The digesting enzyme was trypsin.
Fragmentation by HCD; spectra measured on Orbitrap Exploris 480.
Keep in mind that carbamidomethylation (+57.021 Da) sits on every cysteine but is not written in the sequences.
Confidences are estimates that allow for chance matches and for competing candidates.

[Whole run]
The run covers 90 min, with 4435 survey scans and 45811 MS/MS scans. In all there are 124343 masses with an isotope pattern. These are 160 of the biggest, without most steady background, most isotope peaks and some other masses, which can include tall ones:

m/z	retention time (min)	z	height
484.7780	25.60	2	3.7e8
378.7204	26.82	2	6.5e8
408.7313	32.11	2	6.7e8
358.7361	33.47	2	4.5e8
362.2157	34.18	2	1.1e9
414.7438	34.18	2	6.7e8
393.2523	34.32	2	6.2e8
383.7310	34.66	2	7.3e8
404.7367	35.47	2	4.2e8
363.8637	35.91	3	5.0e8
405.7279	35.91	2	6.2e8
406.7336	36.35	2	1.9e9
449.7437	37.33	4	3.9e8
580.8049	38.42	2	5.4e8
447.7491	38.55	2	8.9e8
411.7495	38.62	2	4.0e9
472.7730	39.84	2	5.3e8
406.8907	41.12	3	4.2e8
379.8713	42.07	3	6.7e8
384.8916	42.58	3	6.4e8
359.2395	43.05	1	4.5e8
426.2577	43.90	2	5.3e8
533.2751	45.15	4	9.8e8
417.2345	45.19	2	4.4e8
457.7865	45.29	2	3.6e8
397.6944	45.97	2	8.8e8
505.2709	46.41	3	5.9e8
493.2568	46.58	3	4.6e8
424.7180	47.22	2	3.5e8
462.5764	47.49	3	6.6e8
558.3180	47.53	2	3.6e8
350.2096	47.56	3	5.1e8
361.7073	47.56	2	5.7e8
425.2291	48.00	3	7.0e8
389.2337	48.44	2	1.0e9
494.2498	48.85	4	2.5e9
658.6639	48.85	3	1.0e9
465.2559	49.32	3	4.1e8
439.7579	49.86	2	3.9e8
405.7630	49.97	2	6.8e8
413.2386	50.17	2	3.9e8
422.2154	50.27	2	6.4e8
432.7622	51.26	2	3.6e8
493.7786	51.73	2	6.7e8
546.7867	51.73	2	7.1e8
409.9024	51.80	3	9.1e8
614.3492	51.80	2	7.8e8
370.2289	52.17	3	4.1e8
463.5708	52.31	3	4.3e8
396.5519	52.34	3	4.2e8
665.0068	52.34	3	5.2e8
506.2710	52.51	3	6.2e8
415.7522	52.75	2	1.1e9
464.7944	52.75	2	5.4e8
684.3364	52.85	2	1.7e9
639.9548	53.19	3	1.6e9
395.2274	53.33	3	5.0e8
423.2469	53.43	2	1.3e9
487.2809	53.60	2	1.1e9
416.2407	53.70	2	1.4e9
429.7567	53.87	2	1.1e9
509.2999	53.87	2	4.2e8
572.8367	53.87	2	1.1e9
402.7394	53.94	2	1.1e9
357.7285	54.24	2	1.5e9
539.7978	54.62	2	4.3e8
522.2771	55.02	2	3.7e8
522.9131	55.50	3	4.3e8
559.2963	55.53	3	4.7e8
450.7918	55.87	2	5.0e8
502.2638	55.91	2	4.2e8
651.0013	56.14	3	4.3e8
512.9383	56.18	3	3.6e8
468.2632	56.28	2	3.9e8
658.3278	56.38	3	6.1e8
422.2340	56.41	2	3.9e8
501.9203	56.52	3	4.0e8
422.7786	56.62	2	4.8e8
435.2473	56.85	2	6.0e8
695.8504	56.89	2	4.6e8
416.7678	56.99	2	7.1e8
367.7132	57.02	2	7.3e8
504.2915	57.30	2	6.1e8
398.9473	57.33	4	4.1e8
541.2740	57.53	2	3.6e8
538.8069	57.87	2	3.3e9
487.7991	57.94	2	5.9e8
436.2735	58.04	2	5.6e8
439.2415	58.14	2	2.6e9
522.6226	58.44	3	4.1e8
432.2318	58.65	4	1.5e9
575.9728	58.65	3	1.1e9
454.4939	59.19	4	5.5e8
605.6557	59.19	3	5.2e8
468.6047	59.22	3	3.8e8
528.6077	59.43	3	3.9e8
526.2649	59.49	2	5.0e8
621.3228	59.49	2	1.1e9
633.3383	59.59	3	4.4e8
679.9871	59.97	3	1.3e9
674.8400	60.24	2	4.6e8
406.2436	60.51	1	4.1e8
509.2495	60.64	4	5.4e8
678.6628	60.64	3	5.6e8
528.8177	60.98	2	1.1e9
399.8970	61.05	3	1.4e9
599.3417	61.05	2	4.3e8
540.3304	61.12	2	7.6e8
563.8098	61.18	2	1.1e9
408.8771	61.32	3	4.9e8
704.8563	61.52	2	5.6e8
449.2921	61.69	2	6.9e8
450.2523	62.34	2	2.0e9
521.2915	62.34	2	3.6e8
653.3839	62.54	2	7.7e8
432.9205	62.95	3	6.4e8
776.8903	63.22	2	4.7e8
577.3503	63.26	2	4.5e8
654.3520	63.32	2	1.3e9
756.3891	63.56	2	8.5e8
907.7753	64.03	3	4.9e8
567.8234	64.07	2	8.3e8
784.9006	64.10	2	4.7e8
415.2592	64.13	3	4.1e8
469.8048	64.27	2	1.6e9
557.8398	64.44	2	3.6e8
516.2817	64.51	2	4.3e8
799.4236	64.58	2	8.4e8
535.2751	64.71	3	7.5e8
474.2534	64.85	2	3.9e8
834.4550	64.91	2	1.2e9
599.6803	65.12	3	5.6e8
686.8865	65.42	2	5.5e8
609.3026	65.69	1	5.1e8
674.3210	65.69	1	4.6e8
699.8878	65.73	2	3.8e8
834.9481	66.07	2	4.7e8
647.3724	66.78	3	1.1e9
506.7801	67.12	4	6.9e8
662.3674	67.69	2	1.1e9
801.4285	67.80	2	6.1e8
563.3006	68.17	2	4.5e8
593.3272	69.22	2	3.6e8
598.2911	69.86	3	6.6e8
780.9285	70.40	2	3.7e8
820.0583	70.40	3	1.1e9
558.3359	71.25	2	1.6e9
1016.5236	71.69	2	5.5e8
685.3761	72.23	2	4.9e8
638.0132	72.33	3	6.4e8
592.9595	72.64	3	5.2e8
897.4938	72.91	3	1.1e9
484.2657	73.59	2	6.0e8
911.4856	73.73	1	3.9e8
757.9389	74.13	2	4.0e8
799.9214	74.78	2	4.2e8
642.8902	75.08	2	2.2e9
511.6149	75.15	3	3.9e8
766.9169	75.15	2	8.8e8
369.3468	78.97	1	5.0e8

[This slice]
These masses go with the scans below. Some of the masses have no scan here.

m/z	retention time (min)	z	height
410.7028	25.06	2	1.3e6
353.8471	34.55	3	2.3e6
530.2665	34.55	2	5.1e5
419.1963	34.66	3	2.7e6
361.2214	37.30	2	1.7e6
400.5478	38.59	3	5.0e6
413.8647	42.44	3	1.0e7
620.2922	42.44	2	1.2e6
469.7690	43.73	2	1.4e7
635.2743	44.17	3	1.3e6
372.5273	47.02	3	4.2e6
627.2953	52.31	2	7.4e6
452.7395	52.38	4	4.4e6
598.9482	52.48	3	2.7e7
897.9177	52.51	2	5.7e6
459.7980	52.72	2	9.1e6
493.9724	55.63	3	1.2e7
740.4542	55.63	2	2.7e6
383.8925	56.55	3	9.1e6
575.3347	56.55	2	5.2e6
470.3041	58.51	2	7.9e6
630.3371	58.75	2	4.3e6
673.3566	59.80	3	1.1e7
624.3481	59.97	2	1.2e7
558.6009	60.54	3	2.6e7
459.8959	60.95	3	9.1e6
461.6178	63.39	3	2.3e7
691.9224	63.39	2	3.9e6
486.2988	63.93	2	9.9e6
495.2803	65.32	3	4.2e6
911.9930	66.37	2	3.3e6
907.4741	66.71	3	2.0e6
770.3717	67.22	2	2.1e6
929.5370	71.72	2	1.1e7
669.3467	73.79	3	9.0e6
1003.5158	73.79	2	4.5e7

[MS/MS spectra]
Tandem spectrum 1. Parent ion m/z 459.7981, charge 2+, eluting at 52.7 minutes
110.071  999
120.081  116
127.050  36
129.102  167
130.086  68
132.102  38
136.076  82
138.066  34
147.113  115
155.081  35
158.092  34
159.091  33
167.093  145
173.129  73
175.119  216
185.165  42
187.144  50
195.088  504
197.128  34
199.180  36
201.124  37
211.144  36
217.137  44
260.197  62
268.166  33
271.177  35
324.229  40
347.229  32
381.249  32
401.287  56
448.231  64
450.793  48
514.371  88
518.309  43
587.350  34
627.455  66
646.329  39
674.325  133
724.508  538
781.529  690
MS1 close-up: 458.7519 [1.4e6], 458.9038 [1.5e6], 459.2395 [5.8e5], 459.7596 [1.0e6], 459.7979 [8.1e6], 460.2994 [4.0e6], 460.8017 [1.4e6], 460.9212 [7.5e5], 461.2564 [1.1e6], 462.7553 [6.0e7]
Match: HGPLIIIR [0.99]
Labelled peaks: 110.071 (Imm-H), 781.529 (y7), 724.508 (y6), 195.088 (b2), 175.119 (y1), 167.093 (a2), 514.371 (y4), 627.455 (y5), 401.287 (y3), 450.793 (p-H2O 2+), 518.309 (b5), 324.229 (int. PLI), 211.144 (int. PL), 155.081 (int. GP), 271.177 (y2-NH3), 158.092 (y1-NH3), 268.166 (int. GPL), 381.249 (int. GPLI)

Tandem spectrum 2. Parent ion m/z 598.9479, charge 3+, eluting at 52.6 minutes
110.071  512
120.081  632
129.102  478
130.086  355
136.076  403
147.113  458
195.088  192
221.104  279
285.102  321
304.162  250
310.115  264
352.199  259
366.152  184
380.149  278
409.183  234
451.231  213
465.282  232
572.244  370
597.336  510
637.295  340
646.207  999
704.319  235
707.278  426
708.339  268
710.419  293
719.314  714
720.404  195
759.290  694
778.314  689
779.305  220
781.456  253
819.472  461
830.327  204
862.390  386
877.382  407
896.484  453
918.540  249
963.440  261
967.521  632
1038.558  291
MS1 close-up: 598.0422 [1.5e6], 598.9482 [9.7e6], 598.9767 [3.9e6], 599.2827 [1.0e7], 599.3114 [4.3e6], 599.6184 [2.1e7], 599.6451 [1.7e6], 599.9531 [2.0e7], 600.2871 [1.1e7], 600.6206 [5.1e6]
Match: GHDVYFLTGTDENAQK [0.99]
Labelled peaks: 719.314 (b6), 120.081 (Imm-F), 110.071 (Imm-H), 129.102 (y1-H2O), 147.113 (y1), 136.076 (Imm-Y), 862.390 (y8), 572.244 (b5), 130.086 (y1-NH3), 310.115 (b3), 963.440 (y9), 704.319 (y6), 409.183 (b4), 195.088 (b2)
Looks chimeric with: M[+15.9949]HCSNLAADALHEAIK [z=3] - 285.102 (b2), 597.336 (y5), 646.207 (b5), 710.419 (y6), 759.290 (b6), 781.456 (y7), 830.327 (b7), 896.484 (y8), 967.521 (y9), 1038.558 (y10)

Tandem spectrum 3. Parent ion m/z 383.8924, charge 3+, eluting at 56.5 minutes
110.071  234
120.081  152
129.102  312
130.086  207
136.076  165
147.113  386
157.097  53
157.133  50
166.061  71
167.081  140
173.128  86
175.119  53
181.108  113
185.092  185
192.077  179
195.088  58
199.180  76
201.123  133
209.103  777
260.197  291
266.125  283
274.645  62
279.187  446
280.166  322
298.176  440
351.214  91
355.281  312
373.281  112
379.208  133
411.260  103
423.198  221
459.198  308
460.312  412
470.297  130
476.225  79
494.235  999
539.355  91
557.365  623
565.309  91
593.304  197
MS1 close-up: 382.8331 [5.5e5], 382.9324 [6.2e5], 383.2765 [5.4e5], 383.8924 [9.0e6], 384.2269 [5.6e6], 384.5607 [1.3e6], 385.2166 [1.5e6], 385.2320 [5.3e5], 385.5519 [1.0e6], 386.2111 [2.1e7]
Match: AHGIDVPSLIK [0.99]
Labelled peaks: 494.235 (b5), 209.103 (b2), 557.365 (y5), 279.187 (y5 2+), 298.176 (int. PSL), 460.312 (y4), 147.113 (y1), 280.166 (int. PSL-H2O), 129.102 (y1-H2O), 260.197 (y2), 266.125 (b3), 110.071 (Imm-H), 423.198 (int. HGID), 130.086 (y1-NH3), 593.304 (b6), 185.092 (int. PS), 167.081 (int. PS-H2O), 379.208 (b4), 201.123 (int. SL), 181.108 (a2), 373.281 (y3), 411.260 (int. PSLI), 565.309 (a6), 539.355 (y5-H2O), 351.214 (a4), 173.128 (int. SL-CO), 476.225 (b5-H2O), 195.088 (int. HG), 157.097 (int. PS-CO)

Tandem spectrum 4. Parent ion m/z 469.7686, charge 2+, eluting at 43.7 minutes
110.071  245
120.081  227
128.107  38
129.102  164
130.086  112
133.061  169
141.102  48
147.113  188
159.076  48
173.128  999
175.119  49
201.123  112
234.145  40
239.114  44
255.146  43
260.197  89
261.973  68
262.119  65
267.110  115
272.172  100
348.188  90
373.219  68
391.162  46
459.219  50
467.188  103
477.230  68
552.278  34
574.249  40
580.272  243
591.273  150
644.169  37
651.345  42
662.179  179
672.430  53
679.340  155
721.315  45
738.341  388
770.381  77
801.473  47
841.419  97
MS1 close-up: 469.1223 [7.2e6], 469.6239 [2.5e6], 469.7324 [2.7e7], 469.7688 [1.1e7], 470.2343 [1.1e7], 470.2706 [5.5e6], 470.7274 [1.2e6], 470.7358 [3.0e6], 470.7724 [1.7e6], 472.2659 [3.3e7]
Match: HEAELVLK [0.99]
Labelled peaks: 110.071 (Imm-H), 580.272 (b5), 147.113 (y1), 129.102 (y1-H2O), 679.340 (b6), 267.110 (b2), 130.086 (y1-NH3), 467.188 (b4), 260.197 (y2), 672.430 (y6), 801.473 (y7), 239.114 (a2), 651.345 (a6), 552.278 (a5)
Looks chimeric with: SIFNENSK [z=2] - 201.123 (b2), 234.145 (y2), 348.188 (y3), 477.230 (y4), 591.273 (y5), 738.341 (y6)

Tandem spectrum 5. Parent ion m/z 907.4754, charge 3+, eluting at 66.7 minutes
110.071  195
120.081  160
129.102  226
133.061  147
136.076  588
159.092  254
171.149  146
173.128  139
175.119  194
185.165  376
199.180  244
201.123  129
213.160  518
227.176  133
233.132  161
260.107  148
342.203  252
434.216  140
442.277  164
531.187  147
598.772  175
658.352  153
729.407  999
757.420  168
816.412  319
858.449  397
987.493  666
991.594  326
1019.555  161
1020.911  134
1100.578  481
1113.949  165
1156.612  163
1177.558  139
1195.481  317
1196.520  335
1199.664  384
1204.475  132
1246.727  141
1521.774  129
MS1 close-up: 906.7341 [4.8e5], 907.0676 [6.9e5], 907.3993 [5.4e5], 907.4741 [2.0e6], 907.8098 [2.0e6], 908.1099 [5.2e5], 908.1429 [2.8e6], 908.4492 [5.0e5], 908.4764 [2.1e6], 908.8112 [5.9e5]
Match: VIIPRPDISPSACDVLEEPVVVCR [0.90]
Labelled peaks: 729.407 (y6), 987.493 (y8), 213.160 (b2), 1100.578 (y9), 858.449 (y7), 185.165 (a2), 991.594 (b9), 342.203 (int. VLE), 199.180 (int. II-CO), 175.119 (y1), 260.107 (int. VC), 531.187 (int. PSACD), 1246.727 (b12), 434.216 (y3), 173.128 (int. IS-CO), 227.176 (int. II), 201.123 (int. IS), 1521.774 (b14)

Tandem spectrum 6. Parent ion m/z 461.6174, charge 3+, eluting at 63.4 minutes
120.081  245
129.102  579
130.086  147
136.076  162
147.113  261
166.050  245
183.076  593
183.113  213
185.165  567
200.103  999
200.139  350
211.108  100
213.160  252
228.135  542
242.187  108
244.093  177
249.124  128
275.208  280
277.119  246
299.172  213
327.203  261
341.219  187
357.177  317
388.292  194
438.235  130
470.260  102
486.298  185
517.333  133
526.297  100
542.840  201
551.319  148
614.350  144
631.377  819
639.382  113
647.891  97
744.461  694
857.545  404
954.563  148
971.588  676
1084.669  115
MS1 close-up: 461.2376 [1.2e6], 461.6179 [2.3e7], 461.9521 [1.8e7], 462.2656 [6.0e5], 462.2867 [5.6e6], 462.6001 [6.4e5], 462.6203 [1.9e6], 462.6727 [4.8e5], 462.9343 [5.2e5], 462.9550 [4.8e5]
Match: AQVLNLLNELKK [0.99]
Labelled peaks: 200.103 (b2), 631.377 (y5), 744.461 (y6), 971.588 (y8), 183.076 (b2-NH3), 129.102 (y1-H2O), 185.165 (int. VL-CO), 228.135 (int. QV), 857.545 (y7), 200.139 (int. QV-CO), 357.177 (int. LNE), 275.208 (y2), 147.113 (y1), 327.203 (int. VLN), 213.160 (int. VL), 299.172 (b3), 542.840 (y9 2+), 388.292 (y3), 341.219 (int. QVL), 486.298 (y8 2+), 244.093 (int. NE), 954.563 (y8-NH3), 130.086 (y1-NH3), 614.350 (y5-NH3), 517.333 (y4), 1084.669 (y9), 639.382 (b6), 242.187 (int. LK), 470.260 (int. LLNE), 526.297 (b5), 647.891 (y11-NH3 2+)

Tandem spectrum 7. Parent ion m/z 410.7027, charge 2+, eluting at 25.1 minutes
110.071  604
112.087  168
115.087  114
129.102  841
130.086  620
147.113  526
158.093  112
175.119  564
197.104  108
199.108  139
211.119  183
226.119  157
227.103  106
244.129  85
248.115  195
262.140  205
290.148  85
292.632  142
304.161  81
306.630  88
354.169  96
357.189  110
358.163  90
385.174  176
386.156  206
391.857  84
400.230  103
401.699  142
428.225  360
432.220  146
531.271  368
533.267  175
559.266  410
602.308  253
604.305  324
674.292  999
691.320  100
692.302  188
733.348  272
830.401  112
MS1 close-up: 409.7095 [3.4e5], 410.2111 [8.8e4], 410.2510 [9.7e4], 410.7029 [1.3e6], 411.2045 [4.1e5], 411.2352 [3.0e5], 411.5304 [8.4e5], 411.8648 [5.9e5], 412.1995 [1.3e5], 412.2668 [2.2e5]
Match: AREAMDK [0.98]
Labelled peaks: 674.292 (b6), 129.102 (y1-H2O), 130.086 (y1-NH3), 147.113 (y1), 559.266 (b5), 531.271 (a5), 428.225 (b4), 262.140 (y2), 211.119 (b2-NH3), 112.087 (Imm-R-NH3), 401.699 (p-H2O 2+), 357.189 (b3), 400.230 (a4), 244.129 (y2-H2O)

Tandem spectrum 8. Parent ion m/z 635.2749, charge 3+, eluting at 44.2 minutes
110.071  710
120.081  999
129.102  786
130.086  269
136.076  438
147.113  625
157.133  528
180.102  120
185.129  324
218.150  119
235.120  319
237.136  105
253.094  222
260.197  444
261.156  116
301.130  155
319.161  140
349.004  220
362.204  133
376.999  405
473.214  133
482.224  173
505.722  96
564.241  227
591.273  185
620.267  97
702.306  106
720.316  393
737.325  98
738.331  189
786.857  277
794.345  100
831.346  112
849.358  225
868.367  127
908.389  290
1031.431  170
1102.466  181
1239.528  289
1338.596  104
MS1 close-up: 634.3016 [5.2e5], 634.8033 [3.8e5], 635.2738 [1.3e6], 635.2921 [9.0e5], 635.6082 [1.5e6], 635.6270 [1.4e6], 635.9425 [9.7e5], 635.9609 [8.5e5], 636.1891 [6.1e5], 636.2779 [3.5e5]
Match: ATYHYTGNFEENDTNK [0.99]
Labelled peaks: 120.081 (Imm-F), 129.102 (y1-H2O), 110.071 (Imm-H), 147.113 (y1), 136.076 (Imm-Y), 720.316 (y6), 908.389 (b8), 130.086 (y1-NH3), 849.358 (y7), 591.273 (y5), 301.130 (int. YH), 473.214 (b4), 362.204 (y3), 261.156 (y2), 831.346 (y7-H2O), 702.306 (y6-H2O), 794.345 (b7), 737.325 (b6)
Looks chimeric with: ALM[+15.9949]PHVHAYEEQYGDK [z=3] - 185.129 (b2), 319.161 (y3), 482.224 (y4), 868.367 (y7), 1031.431 (y8), 1102.466 (y9), 1239.528 (y10), 1338.596 (y11)

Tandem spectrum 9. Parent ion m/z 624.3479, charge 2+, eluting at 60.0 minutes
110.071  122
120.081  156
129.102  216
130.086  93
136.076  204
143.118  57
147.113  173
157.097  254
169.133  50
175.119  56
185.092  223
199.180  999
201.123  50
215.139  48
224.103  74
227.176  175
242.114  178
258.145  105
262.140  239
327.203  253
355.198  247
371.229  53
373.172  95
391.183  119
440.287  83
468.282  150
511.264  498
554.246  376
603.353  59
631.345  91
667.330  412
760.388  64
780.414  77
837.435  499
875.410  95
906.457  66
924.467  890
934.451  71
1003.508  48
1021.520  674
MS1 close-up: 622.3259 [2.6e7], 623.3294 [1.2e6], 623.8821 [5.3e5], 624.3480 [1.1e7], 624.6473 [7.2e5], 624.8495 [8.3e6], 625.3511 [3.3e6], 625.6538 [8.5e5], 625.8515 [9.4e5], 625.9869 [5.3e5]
Match: none found

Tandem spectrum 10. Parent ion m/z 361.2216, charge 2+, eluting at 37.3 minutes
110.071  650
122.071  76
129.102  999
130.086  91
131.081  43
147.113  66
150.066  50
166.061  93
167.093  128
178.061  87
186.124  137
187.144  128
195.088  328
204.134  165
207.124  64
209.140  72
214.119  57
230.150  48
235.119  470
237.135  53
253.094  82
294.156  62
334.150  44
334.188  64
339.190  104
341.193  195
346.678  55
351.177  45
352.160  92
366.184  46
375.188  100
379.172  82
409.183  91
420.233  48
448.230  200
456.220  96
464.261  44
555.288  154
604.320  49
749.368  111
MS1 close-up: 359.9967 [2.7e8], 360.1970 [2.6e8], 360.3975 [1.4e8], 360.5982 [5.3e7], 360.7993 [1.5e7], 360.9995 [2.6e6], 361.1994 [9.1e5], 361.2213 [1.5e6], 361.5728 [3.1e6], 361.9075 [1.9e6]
Match: unidentified

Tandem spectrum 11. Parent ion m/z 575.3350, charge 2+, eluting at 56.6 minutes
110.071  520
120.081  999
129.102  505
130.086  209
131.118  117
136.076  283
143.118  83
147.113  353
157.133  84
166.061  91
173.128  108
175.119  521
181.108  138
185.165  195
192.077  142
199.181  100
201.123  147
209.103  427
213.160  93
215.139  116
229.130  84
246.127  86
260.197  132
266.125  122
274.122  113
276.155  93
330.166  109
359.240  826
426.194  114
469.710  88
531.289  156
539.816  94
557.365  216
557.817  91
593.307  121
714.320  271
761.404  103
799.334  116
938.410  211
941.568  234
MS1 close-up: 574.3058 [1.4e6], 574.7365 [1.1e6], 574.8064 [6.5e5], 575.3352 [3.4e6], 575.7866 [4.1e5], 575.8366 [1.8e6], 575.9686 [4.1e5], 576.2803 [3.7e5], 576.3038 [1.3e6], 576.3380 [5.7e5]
Same neutral mass as scan 3, in a different charge state and at about the same time. The peaks in common include scan 3's b2, b3, b6, y1, y2 and y5.
Match: AHGIDVPSLIK [0.99]
Labelled peaks: 110.071 (Imm-H), 129.102 (y1-H2O), 209.103 (b2), 147.113 (y1), 941.568 (y9), 557.365 (y5), 130.086 (y1-NH3), 181.108 (a2), 260.197 (y2), 266.125 (b3), 593.307 (b6), 539.816 (y10 2+)

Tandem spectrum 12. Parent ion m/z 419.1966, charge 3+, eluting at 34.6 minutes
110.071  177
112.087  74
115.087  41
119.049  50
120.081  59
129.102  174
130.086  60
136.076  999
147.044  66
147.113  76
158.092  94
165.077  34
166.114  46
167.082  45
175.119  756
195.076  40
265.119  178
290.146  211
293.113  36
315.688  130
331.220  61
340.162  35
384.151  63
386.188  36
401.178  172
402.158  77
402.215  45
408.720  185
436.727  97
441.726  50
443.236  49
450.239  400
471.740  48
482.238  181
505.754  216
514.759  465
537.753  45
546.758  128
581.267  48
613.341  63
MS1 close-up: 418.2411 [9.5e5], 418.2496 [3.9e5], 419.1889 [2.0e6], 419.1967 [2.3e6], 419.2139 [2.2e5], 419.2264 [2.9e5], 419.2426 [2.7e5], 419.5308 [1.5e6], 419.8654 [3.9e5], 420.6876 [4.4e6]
Match: YEM[+15.9949]GEGIERR [0.99]
Labelled peaks: 136.076 (Imm-Y), 175.119 (y1), 514.759 (y9-CH4SO 2+), 450.239 (y8-CH4SO 2+), 408.720 (y7 2+), 482.238 (y8 2+), 265.119 (a2), 315.688 (y5 2+), 546.758 (y9 2+), 158.092 (y1-NH3), 112.087 (Imm-R-NH3), 613.341 (y5-NH3), 331.220 (y2), 443.236 (y3-NH3), 166.114 (y2 2+), 537.753 (y9-H2O 2+), 293.113 (b2)

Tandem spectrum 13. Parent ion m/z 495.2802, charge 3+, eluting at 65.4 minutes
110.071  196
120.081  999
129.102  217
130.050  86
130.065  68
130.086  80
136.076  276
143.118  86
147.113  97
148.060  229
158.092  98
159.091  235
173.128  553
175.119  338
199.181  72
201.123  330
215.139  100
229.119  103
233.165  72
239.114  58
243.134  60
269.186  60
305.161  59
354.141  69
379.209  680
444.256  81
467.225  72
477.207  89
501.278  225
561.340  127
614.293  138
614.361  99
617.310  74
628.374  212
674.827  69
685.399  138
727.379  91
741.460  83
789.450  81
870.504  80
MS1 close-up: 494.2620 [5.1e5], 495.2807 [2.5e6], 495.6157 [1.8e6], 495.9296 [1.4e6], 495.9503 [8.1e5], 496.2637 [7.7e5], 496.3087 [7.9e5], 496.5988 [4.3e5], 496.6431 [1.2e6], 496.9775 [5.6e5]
Match: SLWNLELPVEKR [0.90]
Labelled peaks: 173.128 (a2), 175.119 (y1), 201.123 (b2), 159.091 (Imm-W), 628.374 (y5), 158.092 (y1-NH3), 741.460 (y6), 870.504 (y7)

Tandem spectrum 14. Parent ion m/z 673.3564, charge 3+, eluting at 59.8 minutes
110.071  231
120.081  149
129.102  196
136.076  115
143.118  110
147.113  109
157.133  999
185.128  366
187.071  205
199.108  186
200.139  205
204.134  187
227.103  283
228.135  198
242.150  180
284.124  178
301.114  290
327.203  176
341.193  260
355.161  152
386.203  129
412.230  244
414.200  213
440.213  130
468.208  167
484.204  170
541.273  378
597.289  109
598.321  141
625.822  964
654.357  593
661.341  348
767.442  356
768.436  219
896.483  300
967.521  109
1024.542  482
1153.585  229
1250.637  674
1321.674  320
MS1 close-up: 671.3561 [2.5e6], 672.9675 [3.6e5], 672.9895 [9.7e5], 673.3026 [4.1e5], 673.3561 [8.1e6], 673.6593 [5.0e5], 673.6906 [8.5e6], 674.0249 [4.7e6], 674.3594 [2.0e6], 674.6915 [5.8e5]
Match: ALGENLVAPEGAEIIEAHGK [0.99]
Labelled peaks: 157.133 (a2), 625.822 (y12 2+), 1250.637 (y12), 654.357 (y6), 1024.542 (y10), 541.273 (y5), 185.128 (b2), 767.442 (y7), 661.341 (y13 2+), 1321.674 (y13), 896.483 (y8), 301.114 (int. GEN), 227.103 (int. PE), 341.193 (y3), 412.230 (y4), 110.071 (Imm-H), 1153.585 (y11), 414.200 (int. LGEN), 187.071 (int. GE), 200.139 (int. NL-CO), 228.135 (int. NL), 129.102 (y1-H2O), 204.134 (y2), 199.108 (int. PE-CO), 242.150 (b3), 284.124 (int. PEG), 327.203 (int. NLV), 484.204 (int. PEGAE), 468.208 (b5-NH3), 355.161 (int. APEG), 598.321 (b6), 147.113 (y1), 967.521 (y9), 597.289 (int. PEGAEI)

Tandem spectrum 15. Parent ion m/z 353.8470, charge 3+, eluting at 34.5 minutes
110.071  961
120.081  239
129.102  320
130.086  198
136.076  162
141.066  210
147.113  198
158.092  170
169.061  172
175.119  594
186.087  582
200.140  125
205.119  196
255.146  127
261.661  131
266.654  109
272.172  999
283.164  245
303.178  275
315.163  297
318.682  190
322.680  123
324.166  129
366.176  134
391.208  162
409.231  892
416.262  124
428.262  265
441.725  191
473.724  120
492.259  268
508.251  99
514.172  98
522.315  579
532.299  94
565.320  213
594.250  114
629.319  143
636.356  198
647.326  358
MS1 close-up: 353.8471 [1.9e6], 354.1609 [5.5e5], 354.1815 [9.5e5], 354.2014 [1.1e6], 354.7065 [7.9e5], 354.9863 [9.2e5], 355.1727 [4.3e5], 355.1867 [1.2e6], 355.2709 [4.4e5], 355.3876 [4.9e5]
Match: LDTTHGM[+15.9949]IR [0.99]
Labelled peaks: 110.071 (Imm-H), 175.119 (y1), 315.163 (y5 2+), 492.259 (y4), 428.262 (y4-CH4SO), 283.164 (y5-CH4SO 2+), 565.320 (y5-CH4SO), 441.725 (y8-CH4SO 2+), 158.092 (y1-NH3), 629.319 (y5), 473.724 (y8 2+)

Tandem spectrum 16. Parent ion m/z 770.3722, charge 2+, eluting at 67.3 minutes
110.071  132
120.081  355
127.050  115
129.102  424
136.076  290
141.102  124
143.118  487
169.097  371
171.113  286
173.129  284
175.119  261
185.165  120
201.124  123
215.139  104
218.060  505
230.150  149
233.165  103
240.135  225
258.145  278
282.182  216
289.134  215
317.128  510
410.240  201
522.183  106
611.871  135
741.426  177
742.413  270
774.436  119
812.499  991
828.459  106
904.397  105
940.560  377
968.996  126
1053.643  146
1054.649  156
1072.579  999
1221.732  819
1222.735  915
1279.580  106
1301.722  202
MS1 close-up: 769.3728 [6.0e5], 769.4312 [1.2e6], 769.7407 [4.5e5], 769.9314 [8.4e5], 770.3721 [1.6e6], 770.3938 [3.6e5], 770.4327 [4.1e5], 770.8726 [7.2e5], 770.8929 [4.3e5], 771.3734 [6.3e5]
Match: GFTMDDVAGELGISK [0.60] or IFDFIEEENIDR [0.05] or anything else [0.35]
The evidence is split between these peptides.
Labelled peaks (best match): 129.102 (y1-H2O), 120.081 (Imm-F), 774.436 (y8)
Looks chimeric with: GLSLGADDYITKPFSPGELVAR [z=3] - 171.113 (b2), 175.119 (y1), 258.145 (b3), 741.426 (y7), 828.459 (y8), 1072.579 (y10), 1301.722 (y12)

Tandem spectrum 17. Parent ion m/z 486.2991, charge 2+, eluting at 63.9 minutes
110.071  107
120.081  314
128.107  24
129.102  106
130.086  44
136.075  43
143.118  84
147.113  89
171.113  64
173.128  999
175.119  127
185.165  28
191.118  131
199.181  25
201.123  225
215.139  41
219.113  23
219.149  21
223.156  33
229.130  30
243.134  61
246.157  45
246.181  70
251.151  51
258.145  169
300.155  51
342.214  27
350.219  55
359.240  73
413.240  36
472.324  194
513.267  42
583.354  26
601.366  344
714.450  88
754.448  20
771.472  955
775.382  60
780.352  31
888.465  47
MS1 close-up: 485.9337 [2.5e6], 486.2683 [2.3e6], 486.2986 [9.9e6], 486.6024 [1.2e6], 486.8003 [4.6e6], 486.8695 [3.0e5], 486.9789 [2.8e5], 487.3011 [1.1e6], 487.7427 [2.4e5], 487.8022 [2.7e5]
Match: SLGLEILAR [0.99]
Labelled peaks: 173.128 (a2), 771.472 (y7), 601.366 (y5), 201.123 (b2), 472.324 (y4), 258.145 (b3), 175.119 (y1), 714.450 (y6), 143.118 (int. LG-CO), 359.240 (y3), 171.113 (int. LG), 243.134 (int. LE), 300.155 (int. GLE), 246.157 (y2), 215.139 (int. LE-CO), 413.240 (int. LGLE), 229.130 (y2-NH3), 342.214 (y3-NH3), 583.354 (y5-H2O), 754.448 (y7-NH3)

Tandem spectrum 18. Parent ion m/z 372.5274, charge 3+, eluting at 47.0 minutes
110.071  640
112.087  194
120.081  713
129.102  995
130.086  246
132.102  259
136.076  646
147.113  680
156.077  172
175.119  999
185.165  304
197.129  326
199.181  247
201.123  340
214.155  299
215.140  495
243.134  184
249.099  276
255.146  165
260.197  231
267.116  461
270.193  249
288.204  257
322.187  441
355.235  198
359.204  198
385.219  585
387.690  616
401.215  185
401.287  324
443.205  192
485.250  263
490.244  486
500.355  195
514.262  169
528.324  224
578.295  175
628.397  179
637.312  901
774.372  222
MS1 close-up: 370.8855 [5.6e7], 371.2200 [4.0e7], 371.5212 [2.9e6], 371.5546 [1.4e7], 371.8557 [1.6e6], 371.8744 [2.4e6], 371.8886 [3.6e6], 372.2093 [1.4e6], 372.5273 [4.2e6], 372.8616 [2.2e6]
Match: VIEHFMSPR [0.99]
Labelled peaks: 175.119 (y1), 637.312 (y5), 120.081 (Imm-F), 110.071 (Imm-H), 387.690 (y6 2+), 490.244 (y4), 185.165 (a2), 774.372 (y6), 359.204 (y3), 112.087 (Imm-R-NH3), 443.205 (y7-H2O 2+), 255.146 (y2-NH3)

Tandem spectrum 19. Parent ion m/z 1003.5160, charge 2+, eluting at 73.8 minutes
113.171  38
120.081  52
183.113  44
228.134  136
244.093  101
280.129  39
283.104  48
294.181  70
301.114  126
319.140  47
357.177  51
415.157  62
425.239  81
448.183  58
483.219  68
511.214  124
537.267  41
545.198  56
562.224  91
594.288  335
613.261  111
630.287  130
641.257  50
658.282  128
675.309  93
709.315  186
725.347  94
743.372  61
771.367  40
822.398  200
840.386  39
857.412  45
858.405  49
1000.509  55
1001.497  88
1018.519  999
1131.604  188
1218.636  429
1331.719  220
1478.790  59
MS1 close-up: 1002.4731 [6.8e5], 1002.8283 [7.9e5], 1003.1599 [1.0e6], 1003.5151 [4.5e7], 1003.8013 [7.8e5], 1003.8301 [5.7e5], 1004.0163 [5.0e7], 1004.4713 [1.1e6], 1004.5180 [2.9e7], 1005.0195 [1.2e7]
Match: INEGNFLSLPVLDGNEFK [0.99]
Labelled peaks: 1018.519 (y9), 1218.636 (y11), 594.288 (y5), 1331.719 (y12), 822.398 (y7), 1131.604 (y10), 709.315 (y6), 228.134 (b2), 658.282 (b6-NH3), 301.114 (int. NEG), 511.214 (b5-NH3), 244.093 (int. NE), 675.309 (b6), 1001.497 (y9-NH3), 425.239 (int. PVLD), 294.181 (y2), 415.157 (int. NEGN), 1478.790 (y13), 448.183 (int. EGNF), 1000.509 (y9-H2O), 120.081 (Imm-F), 357.177 (b3), 858.405 (b8-NH3), 283.104 (int. NEG-H2O), 319.140 (int. GNF), 857.412 (b8-H2O), 537.267 (y4), 771.367 (b7-NH3)

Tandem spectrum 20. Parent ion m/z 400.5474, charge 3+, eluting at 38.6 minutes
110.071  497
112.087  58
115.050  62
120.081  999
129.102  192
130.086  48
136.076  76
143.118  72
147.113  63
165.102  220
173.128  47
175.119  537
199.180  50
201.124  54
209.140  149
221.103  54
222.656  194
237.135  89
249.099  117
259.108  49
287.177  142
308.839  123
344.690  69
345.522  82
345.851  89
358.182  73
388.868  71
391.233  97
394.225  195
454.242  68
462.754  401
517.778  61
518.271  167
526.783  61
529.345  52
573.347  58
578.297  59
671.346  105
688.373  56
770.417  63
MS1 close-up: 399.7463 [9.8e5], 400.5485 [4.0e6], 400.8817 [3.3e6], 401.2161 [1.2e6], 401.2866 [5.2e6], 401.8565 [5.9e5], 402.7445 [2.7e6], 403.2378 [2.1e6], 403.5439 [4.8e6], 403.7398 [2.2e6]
Match: FQHVDELRR [0.99]
Labelled peaks: 120.081 (Imm-F), 175.119 (y1), 110.071 (Imm-H), 462.754 (y7 2+), 394.225 (y6 2+), 222.656 (y3 2+), 518.271 (y8-NH3 2+), 209.140 (int. HV-CO), 287.177 (y4 2+), 308.839 (y7 3+), 671.346 (y5-NH3), 237.135 (int. HV), 344.690 (y5 2+), 454.242 (y7-NH3 2+), 770.417 (y6-NH3), 517.778 (y8-H2O 2+), 526.783 (y8 2+), 573.347 (y4), 112.087 (Imm-R-NH3), 688.373 (y5), 259.108 (b2-NH3)

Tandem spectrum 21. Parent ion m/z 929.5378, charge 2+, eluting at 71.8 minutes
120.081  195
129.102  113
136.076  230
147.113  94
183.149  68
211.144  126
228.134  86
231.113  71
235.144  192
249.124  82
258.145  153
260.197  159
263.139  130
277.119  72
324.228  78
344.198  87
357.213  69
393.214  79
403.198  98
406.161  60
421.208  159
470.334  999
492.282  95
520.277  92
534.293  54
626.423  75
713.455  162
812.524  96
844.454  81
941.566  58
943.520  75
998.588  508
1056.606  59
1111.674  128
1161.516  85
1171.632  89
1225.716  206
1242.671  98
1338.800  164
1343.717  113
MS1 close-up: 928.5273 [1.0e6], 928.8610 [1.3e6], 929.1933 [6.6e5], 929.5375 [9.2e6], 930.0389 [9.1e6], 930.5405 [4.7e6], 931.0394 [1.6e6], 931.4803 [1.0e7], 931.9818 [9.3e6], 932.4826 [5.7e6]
Match: VYTGVLNIGEVSGVPIIK [0.99]
Labelled peaks: 470.334 (y4), 998.588 (y10), 136.076 (Imm-Y), 1225.716 (y12), 235.144 (a2), 1338.800 (y13), 713.455 (y7), 260.197 (y2), 421.208 (b4), 258.145 (int. TGV), 263.139 (b2), 1111.674 (y11), 211.144 (int. PI), 129.102 (y1-H2O), 403.198 (b4-H2O), 812.524 (y8), 492.282 (a5), 147.113 (y1), 520.277 (b5), 228.134 (int. LN), 393.214 (a4), 324.228 (int. PII), 626.423 (y6), 183.149 (int. PI-CO), 941.566 (y9)

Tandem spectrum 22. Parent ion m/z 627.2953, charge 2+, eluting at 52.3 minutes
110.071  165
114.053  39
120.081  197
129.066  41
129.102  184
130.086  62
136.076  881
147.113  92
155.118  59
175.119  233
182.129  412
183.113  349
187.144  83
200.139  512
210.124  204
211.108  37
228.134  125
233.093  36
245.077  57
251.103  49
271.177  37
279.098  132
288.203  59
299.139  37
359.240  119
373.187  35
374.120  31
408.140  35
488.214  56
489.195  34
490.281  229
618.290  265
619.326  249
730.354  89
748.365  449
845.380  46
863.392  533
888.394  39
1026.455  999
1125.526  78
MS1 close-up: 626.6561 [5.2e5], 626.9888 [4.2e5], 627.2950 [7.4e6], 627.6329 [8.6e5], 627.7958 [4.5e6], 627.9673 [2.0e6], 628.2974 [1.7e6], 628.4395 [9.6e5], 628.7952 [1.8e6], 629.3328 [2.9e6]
Match: QVYDEEMALR [0.99]
Labelled peaks: 1026.455 (y8), 136.076 (Imm-Y), 863.392 (y7), 200.139 (a2), 748.365 (y6), 618.290 (p-H2O 2+), 619.326 (y5), 175.119 (y1), 490.281 (y4), 210.124 (b2-H2O), 279.098 (int. YD), 228.134 (b2), 359.240 (y3), 730.354 (y6-H2O), 1125.526 (y9), 288.203 (y2), 245.077 (int. DE), 488.214 (b4-H2O), 251.103 (int. YD-CO), 845.380 (y7-H2O), 271.177 (y2-NH3), 211.108 (b2-NH3), 373.187 (b3-H2O), 408.140 (int. YDE), 489.195 (b4-NH3), 374.120 (int. DEE)

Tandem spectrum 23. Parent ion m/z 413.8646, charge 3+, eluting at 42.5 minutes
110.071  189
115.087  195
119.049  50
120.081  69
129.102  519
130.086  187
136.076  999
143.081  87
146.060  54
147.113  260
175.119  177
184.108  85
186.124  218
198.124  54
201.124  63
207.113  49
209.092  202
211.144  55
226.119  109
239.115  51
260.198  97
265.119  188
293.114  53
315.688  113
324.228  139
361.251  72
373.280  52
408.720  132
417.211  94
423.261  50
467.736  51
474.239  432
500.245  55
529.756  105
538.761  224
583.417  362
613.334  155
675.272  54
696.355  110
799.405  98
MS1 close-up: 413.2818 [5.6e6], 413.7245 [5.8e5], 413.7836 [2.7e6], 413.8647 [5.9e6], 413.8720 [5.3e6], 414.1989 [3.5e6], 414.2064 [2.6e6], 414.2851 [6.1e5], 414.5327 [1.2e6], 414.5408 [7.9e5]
Compared with scan 12, the neutral mass is about 16.00 Da lighter. The peaks in common include scan 12's b2, y1, y5 2+ and y7 2+. Shifted by that mass, divided by the ion's charge: that scan's y8 2+ to 474.239, y9 2+ to 538.761.
Match: YEMGEGIERR [0.99]
Labelled peaks: 136.076 (Imm-Y), 474.239 (y8 2+), 538.761 (y9 2+), 265.119 (a2), 175.119 (y1), 408.720 (y7 2+), 315.688 (y5 2+), 529.756 (y9-H2O 2+), 799.405 (y7-NH3), 293.114 (b2)

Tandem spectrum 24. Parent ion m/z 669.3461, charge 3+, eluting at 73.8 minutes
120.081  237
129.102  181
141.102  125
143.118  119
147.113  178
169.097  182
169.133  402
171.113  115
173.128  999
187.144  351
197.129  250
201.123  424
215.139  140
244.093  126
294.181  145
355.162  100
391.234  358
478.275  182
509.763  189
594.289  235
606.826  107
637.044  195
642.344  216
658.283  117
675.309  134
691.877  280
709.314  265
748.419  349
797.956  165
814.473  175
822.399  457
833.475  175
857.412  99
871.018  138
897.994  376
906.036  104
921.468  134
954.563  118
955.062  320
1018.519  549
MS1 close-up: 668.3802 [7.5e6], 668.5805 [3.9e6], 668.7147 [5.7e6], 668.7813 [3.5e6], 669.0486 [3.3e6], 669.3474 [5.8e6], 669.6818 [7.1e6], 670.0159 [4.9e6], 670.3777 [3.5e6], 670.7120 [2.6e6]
The same neutral mass as scan 19, at another charge and at about the same time. Shared peaks include scan 19's b6, y2, y5, y6, y7 and y9.
Match: INEGNFLSLPVLDGNEFK [0.90]
Labelled peaks: 1018.519 (y9), 822.399 (y7), 709.314 (y6), 120.081 (Imm-F), 594.289 (y5), 509.763 (y9 2+), 129.102 (y1-H2O), 147.113 (y1), 294.181 (y2), 921.468 (y8), 675.309 (b6), 658.283 (b6-NH3), 355.162 (y6 2+), 857.412 (b8-H2O)

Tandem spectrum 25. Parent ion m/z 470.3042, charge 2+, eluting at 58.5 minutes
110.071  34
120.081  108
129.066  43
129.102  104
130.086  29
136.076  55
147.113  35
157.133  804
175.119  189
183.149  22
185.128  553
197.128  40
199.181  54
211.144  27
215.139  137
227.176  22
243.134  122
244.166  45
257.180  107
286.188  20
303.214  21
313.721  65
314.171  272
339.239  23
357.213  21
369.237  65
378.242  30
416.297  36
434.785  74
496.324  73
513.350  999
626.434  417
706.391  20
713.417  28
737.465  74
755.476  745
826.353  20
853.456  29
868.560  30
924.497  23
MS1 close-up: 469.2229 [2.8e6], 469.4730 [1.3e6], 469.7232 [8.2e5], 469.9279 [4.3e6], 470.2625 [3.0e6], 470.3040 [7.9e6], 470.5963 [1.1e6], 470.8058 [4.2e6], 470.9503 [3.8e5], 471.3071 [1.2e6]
Match: ALELPLKR [0.99]
Labelled peaks: 513.350 (y4), 157.133 (a2), 755.476 (y6), 185.128 (b2), 626.434 (y5), 314.171 (b3), 175.119 (y1), 215.139 (int. LE-CO), 243.134 (int. LE), 257.180 (y4 2+), 434.785 (y7 2+), 737.465 (y6-H2O), 496.324 (y4-NH3), 313.721 (y5 2+), 369.237 (y6-H2O 2+), 416.297 (y3), 868.560 (y7), 378.242 (y6 2+), 211.144 (int. LP), 339.239 (int. PLK), 183.149 (int. LP-CO), 303.214 (y2), 286.188 (y2-NH3)

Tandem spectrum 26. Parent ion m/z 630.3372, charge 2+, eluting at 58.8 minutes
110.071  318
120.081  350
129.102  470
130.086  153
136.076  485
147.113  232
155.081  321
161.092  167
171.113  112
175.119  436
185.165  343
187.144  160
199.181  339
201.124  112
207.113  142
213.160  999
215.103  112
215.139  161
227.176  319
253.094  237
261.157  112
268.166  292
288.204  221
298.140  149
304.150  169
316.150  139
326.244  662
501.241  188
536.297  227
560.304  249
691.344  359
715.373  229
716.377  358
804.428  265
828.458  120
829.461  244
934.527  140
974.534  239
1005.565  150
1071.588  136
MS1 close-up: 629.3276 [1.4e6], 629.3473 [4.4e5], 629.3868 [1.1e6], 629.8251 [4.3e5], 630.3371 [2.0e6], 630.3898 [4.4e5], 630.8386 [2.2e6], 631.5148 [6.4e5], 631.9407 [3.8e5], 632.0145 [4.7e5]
Match: TSPGLIMGELNK [0.99]
Labelled peaks: 129.102 (y1-H2O), 691.344 (y6), 268.166 (int. PGL), 804.428 (y7), 560.304 (y5), 974.534 (y9), 147.113 (y1), 536.297 (y10 2+), 161.092 (a2), 130.086 (y1-NH3), 1071.588 (y10), 261.157 (y2)
Looks chimeric with: VDTLITIPNDR [z=2] - 175.119 (y1), 215.103 (b2), 316.150 (b3), 501.241 (y4), 715.373 (y6), 828.458 (y7)

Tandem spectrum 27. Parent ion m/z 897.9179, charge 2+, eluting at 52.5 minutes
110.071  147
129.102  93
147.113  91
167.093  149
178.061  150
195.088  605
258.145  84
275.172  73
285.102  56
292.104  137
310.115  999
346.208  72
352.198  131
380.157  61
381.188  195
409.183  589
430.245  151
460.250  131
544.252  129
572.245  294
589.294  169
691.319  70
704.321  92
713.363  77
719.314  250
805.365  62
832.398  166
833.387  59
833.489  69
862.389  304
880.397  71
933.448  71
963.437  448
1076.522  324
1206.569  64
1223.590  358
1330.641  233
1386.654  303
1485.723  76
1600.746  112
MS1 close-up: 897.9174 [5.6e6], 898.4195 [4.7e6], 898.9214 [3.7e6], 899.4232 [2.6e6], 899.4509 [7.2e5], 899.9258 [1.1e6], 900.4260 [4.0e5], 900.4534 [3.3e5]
The same neutral mass as scan 2, at another charge and at about the same time. The peaks in common include that scan's b3, b4, b5, b6, y1, y6, y8 and y9.
Match: GHDVYFLTGTDENAQK [0.99]
Labelled peaks: 310.115 (b3), 195.088 (b2), 409.183 (b4), 963.437 (y9), 1223.590 (y11), 1076.522 (y10), 862.389 (y8), 1386.654 (y12), 572.245 (b5), 719.314 (b6), 381.188 (a4), 589.294 (y5), 832.398 (b7), 167.093 (a2), 110.071 (Imm-H), 292.104 (b3-H2O), 460.250 (y4), 544.252 (a5), 1600.746 (y14), 129.102 (y1-H2O), 704.321 (y6), 147.113 (y1), 258.145 (y2-NH3), 1485.723 (y13), 275.172 (y2), 346.208 (y3), 933.448 (b8), 691.319 (a6), 1206.569 (y11-NH3), 805.365 (y7)

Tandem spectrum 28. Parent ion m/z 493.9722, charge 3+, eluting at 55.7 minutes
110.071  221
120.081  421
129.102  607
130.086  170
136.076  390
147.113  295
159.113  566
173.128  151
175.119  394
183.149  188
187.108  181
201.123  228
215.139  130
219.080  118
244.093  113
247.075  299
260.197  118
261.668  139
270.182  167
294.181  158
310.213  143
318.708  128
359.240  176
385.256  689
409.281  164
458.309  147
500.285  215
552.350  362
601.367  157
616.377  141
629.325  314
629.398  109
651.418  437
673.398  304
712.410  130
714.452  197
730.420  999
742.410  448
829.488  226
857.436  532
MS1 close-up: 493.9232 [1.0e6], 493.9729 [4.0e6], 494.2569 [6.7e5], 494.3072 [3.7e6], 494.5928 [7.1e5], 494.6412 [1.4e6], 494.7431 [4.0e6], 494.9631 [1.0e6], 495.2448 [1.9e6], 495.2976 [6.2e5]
Match: NKPVLVVGGGTVALR [0.99]
Labelled peaks: 730.420 (y8), 651.418 (b6), 175.119 (y1), 552.350 (b5), 673.398 (y7), 829.488 (y9), 359.240 (y3), 409.281 (int. PVLV), 458.309 (y4), 310.213 (int. PVL), 616.377 (y6), 712.410 (y8-H2O)

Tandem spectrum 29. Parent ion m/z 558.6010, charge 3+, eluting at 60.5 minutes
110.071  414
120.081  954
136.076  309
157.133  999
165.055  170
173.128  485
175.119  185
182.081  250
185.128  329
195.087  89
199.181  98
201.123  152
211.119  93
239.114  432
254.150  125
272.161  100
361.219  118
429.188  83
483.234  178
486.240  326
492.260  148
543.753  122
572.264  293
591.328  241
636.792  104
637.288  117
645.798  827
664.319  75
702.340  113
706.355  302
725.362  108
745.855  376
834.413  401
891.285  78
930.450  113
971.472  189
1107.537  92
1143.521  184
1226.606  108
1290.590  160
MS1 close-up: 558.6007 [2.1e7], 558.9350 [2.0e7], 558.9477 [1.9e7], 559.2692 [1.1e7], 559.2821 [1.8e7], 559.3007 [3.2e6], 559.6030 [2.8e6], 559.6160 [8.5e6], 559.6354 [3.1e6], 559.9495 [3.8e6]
Match: HTPFFNGYRPQFY [0.75] or anything else [0.25]
Labelled peaks: 120.081 (Imm-F), 239.114 (b2), 110.071 (Imm-H), 136.076 (Imm-Y), 182.081 (y1), 483.234 (b4), 930.450 (y7), 211.119 (a2), 664.319 (b11-H2O 2+)

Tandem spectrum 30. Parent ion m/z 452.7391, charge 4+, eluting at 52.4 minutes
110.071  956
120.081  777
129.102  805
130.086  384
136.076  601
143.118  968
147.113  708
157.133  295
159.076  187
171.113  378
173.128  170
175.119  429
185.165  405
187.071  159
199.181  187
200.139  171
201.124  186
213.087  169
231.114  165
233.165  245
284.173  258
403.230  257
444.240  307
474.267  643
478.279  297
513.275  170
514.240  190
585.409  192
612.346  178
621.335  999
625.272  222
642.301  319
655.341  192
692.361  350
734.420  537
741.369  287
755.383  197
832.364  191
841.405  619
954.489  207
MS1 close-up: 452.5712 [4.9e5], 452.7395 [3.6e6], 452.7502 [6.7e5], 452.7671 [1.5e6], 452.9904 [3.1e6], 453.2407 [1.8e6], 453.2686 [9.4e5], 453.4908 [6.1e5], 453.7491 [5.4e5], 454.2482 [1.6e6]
Match: VQAHYAAILGEEELHK [0.90]
Labelled peaks: 110.071 (Imm-H), 129.102 (y1-H2O), 147.113 (y1), 841.405 (y7), 136.076 (Imm-Y), 130.086 (y1-NH3), 741.369 (b7), 284.173 (y2), 954.489 (y8), 755.383 (y13 2+), 655.341 (y5), 200.139 (a2)

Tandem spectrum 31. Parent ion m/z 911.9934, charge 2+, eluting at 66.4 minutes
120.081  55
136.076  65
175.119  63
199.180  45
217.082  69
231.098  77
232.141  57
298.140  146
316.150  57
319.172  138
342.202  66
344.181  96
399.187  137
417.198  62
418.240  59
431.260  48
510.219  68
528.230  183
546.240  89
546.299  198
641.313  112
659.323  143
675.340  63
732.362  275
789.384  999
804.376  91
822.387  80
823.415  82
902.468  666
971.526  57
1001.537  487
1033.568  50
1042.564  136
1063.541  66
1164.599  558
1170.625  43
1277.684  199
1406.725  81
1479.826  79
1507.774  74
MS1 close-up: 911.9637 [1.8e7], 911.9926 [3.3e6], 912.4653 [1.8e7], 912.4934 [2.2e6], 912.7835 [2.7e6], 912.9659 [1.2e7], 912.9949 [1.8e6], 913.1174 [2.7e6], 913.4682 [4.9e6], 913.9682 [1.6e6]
Match: GGQTPLNIAAQLQEAGVR [0.60] or anything else [0.40]
Labelled peaks: 1042.564 (y10), 1479.826 (y14), 175.119 (y1), 971.526 (y9)

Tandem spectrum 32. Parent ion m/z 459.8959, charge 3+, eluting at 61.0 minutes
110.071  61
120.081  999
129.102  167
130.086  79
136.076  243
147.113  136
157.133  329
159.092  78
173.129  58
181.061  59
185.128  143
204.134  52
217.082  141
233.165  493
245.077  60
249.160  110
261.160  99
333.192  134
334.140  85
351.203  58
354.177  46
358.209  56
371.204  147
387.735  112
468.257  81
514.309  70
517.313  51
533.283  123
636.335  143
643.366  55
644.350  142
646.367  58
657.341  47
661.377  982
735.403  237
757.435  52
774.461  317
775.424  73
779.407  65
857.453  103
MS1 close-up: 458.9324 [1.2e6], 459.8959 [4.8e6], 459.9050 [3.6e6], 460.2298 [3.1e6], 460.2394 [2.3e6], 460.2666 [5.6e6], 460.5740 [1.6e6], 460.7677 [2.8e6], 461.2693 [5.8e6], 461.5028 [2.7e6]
Match: DEYISIEHLMK [0.90]
Labelled peaks: 136.076 (Imm-Y), 129.102 (y1-H2O), 217.082 (a2), 147.113 (y1), 857.453 (y7), 130.086 (y1-NH3), 110.071 (Imm-H), 245.077 (b2), 657.341 (y5)

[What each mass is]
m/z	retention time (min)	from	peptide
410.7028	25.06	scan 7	AREAMDK
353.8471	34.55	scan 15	LDTTHGM[+15.9949]IR
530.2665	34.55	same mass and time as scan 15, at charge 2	LDTTHGM[+15.9949]IR
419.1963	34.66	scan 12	YEM[+15.9949]GEGIERR
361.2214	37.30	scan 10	unknown
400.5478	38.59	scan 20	FQHVDELRR
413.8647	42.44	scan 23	YEMGEGIERR
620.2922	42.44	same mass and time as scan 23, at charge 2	YEMGEGIERR
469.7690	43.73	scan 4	HEAELVLK
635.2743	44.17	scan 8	ATYHYTGNFEENDTNK
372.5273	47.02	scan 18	VIEHFMSPR
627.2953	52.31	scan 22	QVYDEEMALR
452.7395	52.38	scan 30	VQAHYAAILGEEELHK
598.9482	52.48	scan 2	GHDVYFLTGTDENAQK
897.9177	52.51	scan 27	GHDVYFLTGTDENAQK
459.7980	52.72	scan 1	HGPLIIIR
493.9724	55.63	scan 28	NKPVLVVGGGTVALR
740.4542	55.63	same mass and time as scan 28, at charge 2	NKPVLVVGGGTVALR
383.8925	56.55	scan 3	AHGIDVPSLIK
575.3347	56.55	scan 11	AHGIDVPSLIK
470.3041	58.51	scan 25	ALELPLKR
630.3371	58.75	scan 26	TSPGLIMGELNK
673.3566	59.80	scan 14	ALGENLVAPEGAEIIEAHGK
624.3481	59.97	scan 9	unknown
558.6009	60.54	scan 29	HTPFFNGYRPQFY (uncertain)
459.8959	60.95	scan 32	DEYISIEHLMK
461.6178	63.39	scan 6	AQVLNLLNELKK
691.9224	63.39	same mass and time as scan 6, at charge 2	AQVLNLLNELKK
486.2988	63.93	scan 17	SLGLEILAR
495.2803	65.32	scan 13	SLWNLELPVEKR
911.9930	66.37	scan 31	GGQTPLNIAAQLQEAGVR (uncertain)
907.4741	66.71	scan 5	VIIPRPDISPSACDVLEEPVVVCR
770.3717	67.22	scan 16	GFTMDDVAGELGISK (uncertain)
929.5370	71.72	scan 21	VYTGVLNIGEVSGVPIIK
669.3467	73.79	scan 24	INEGNFLSLPVLDGNEFK
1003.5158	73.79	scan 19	INEGNFLSLPVLDGNEFK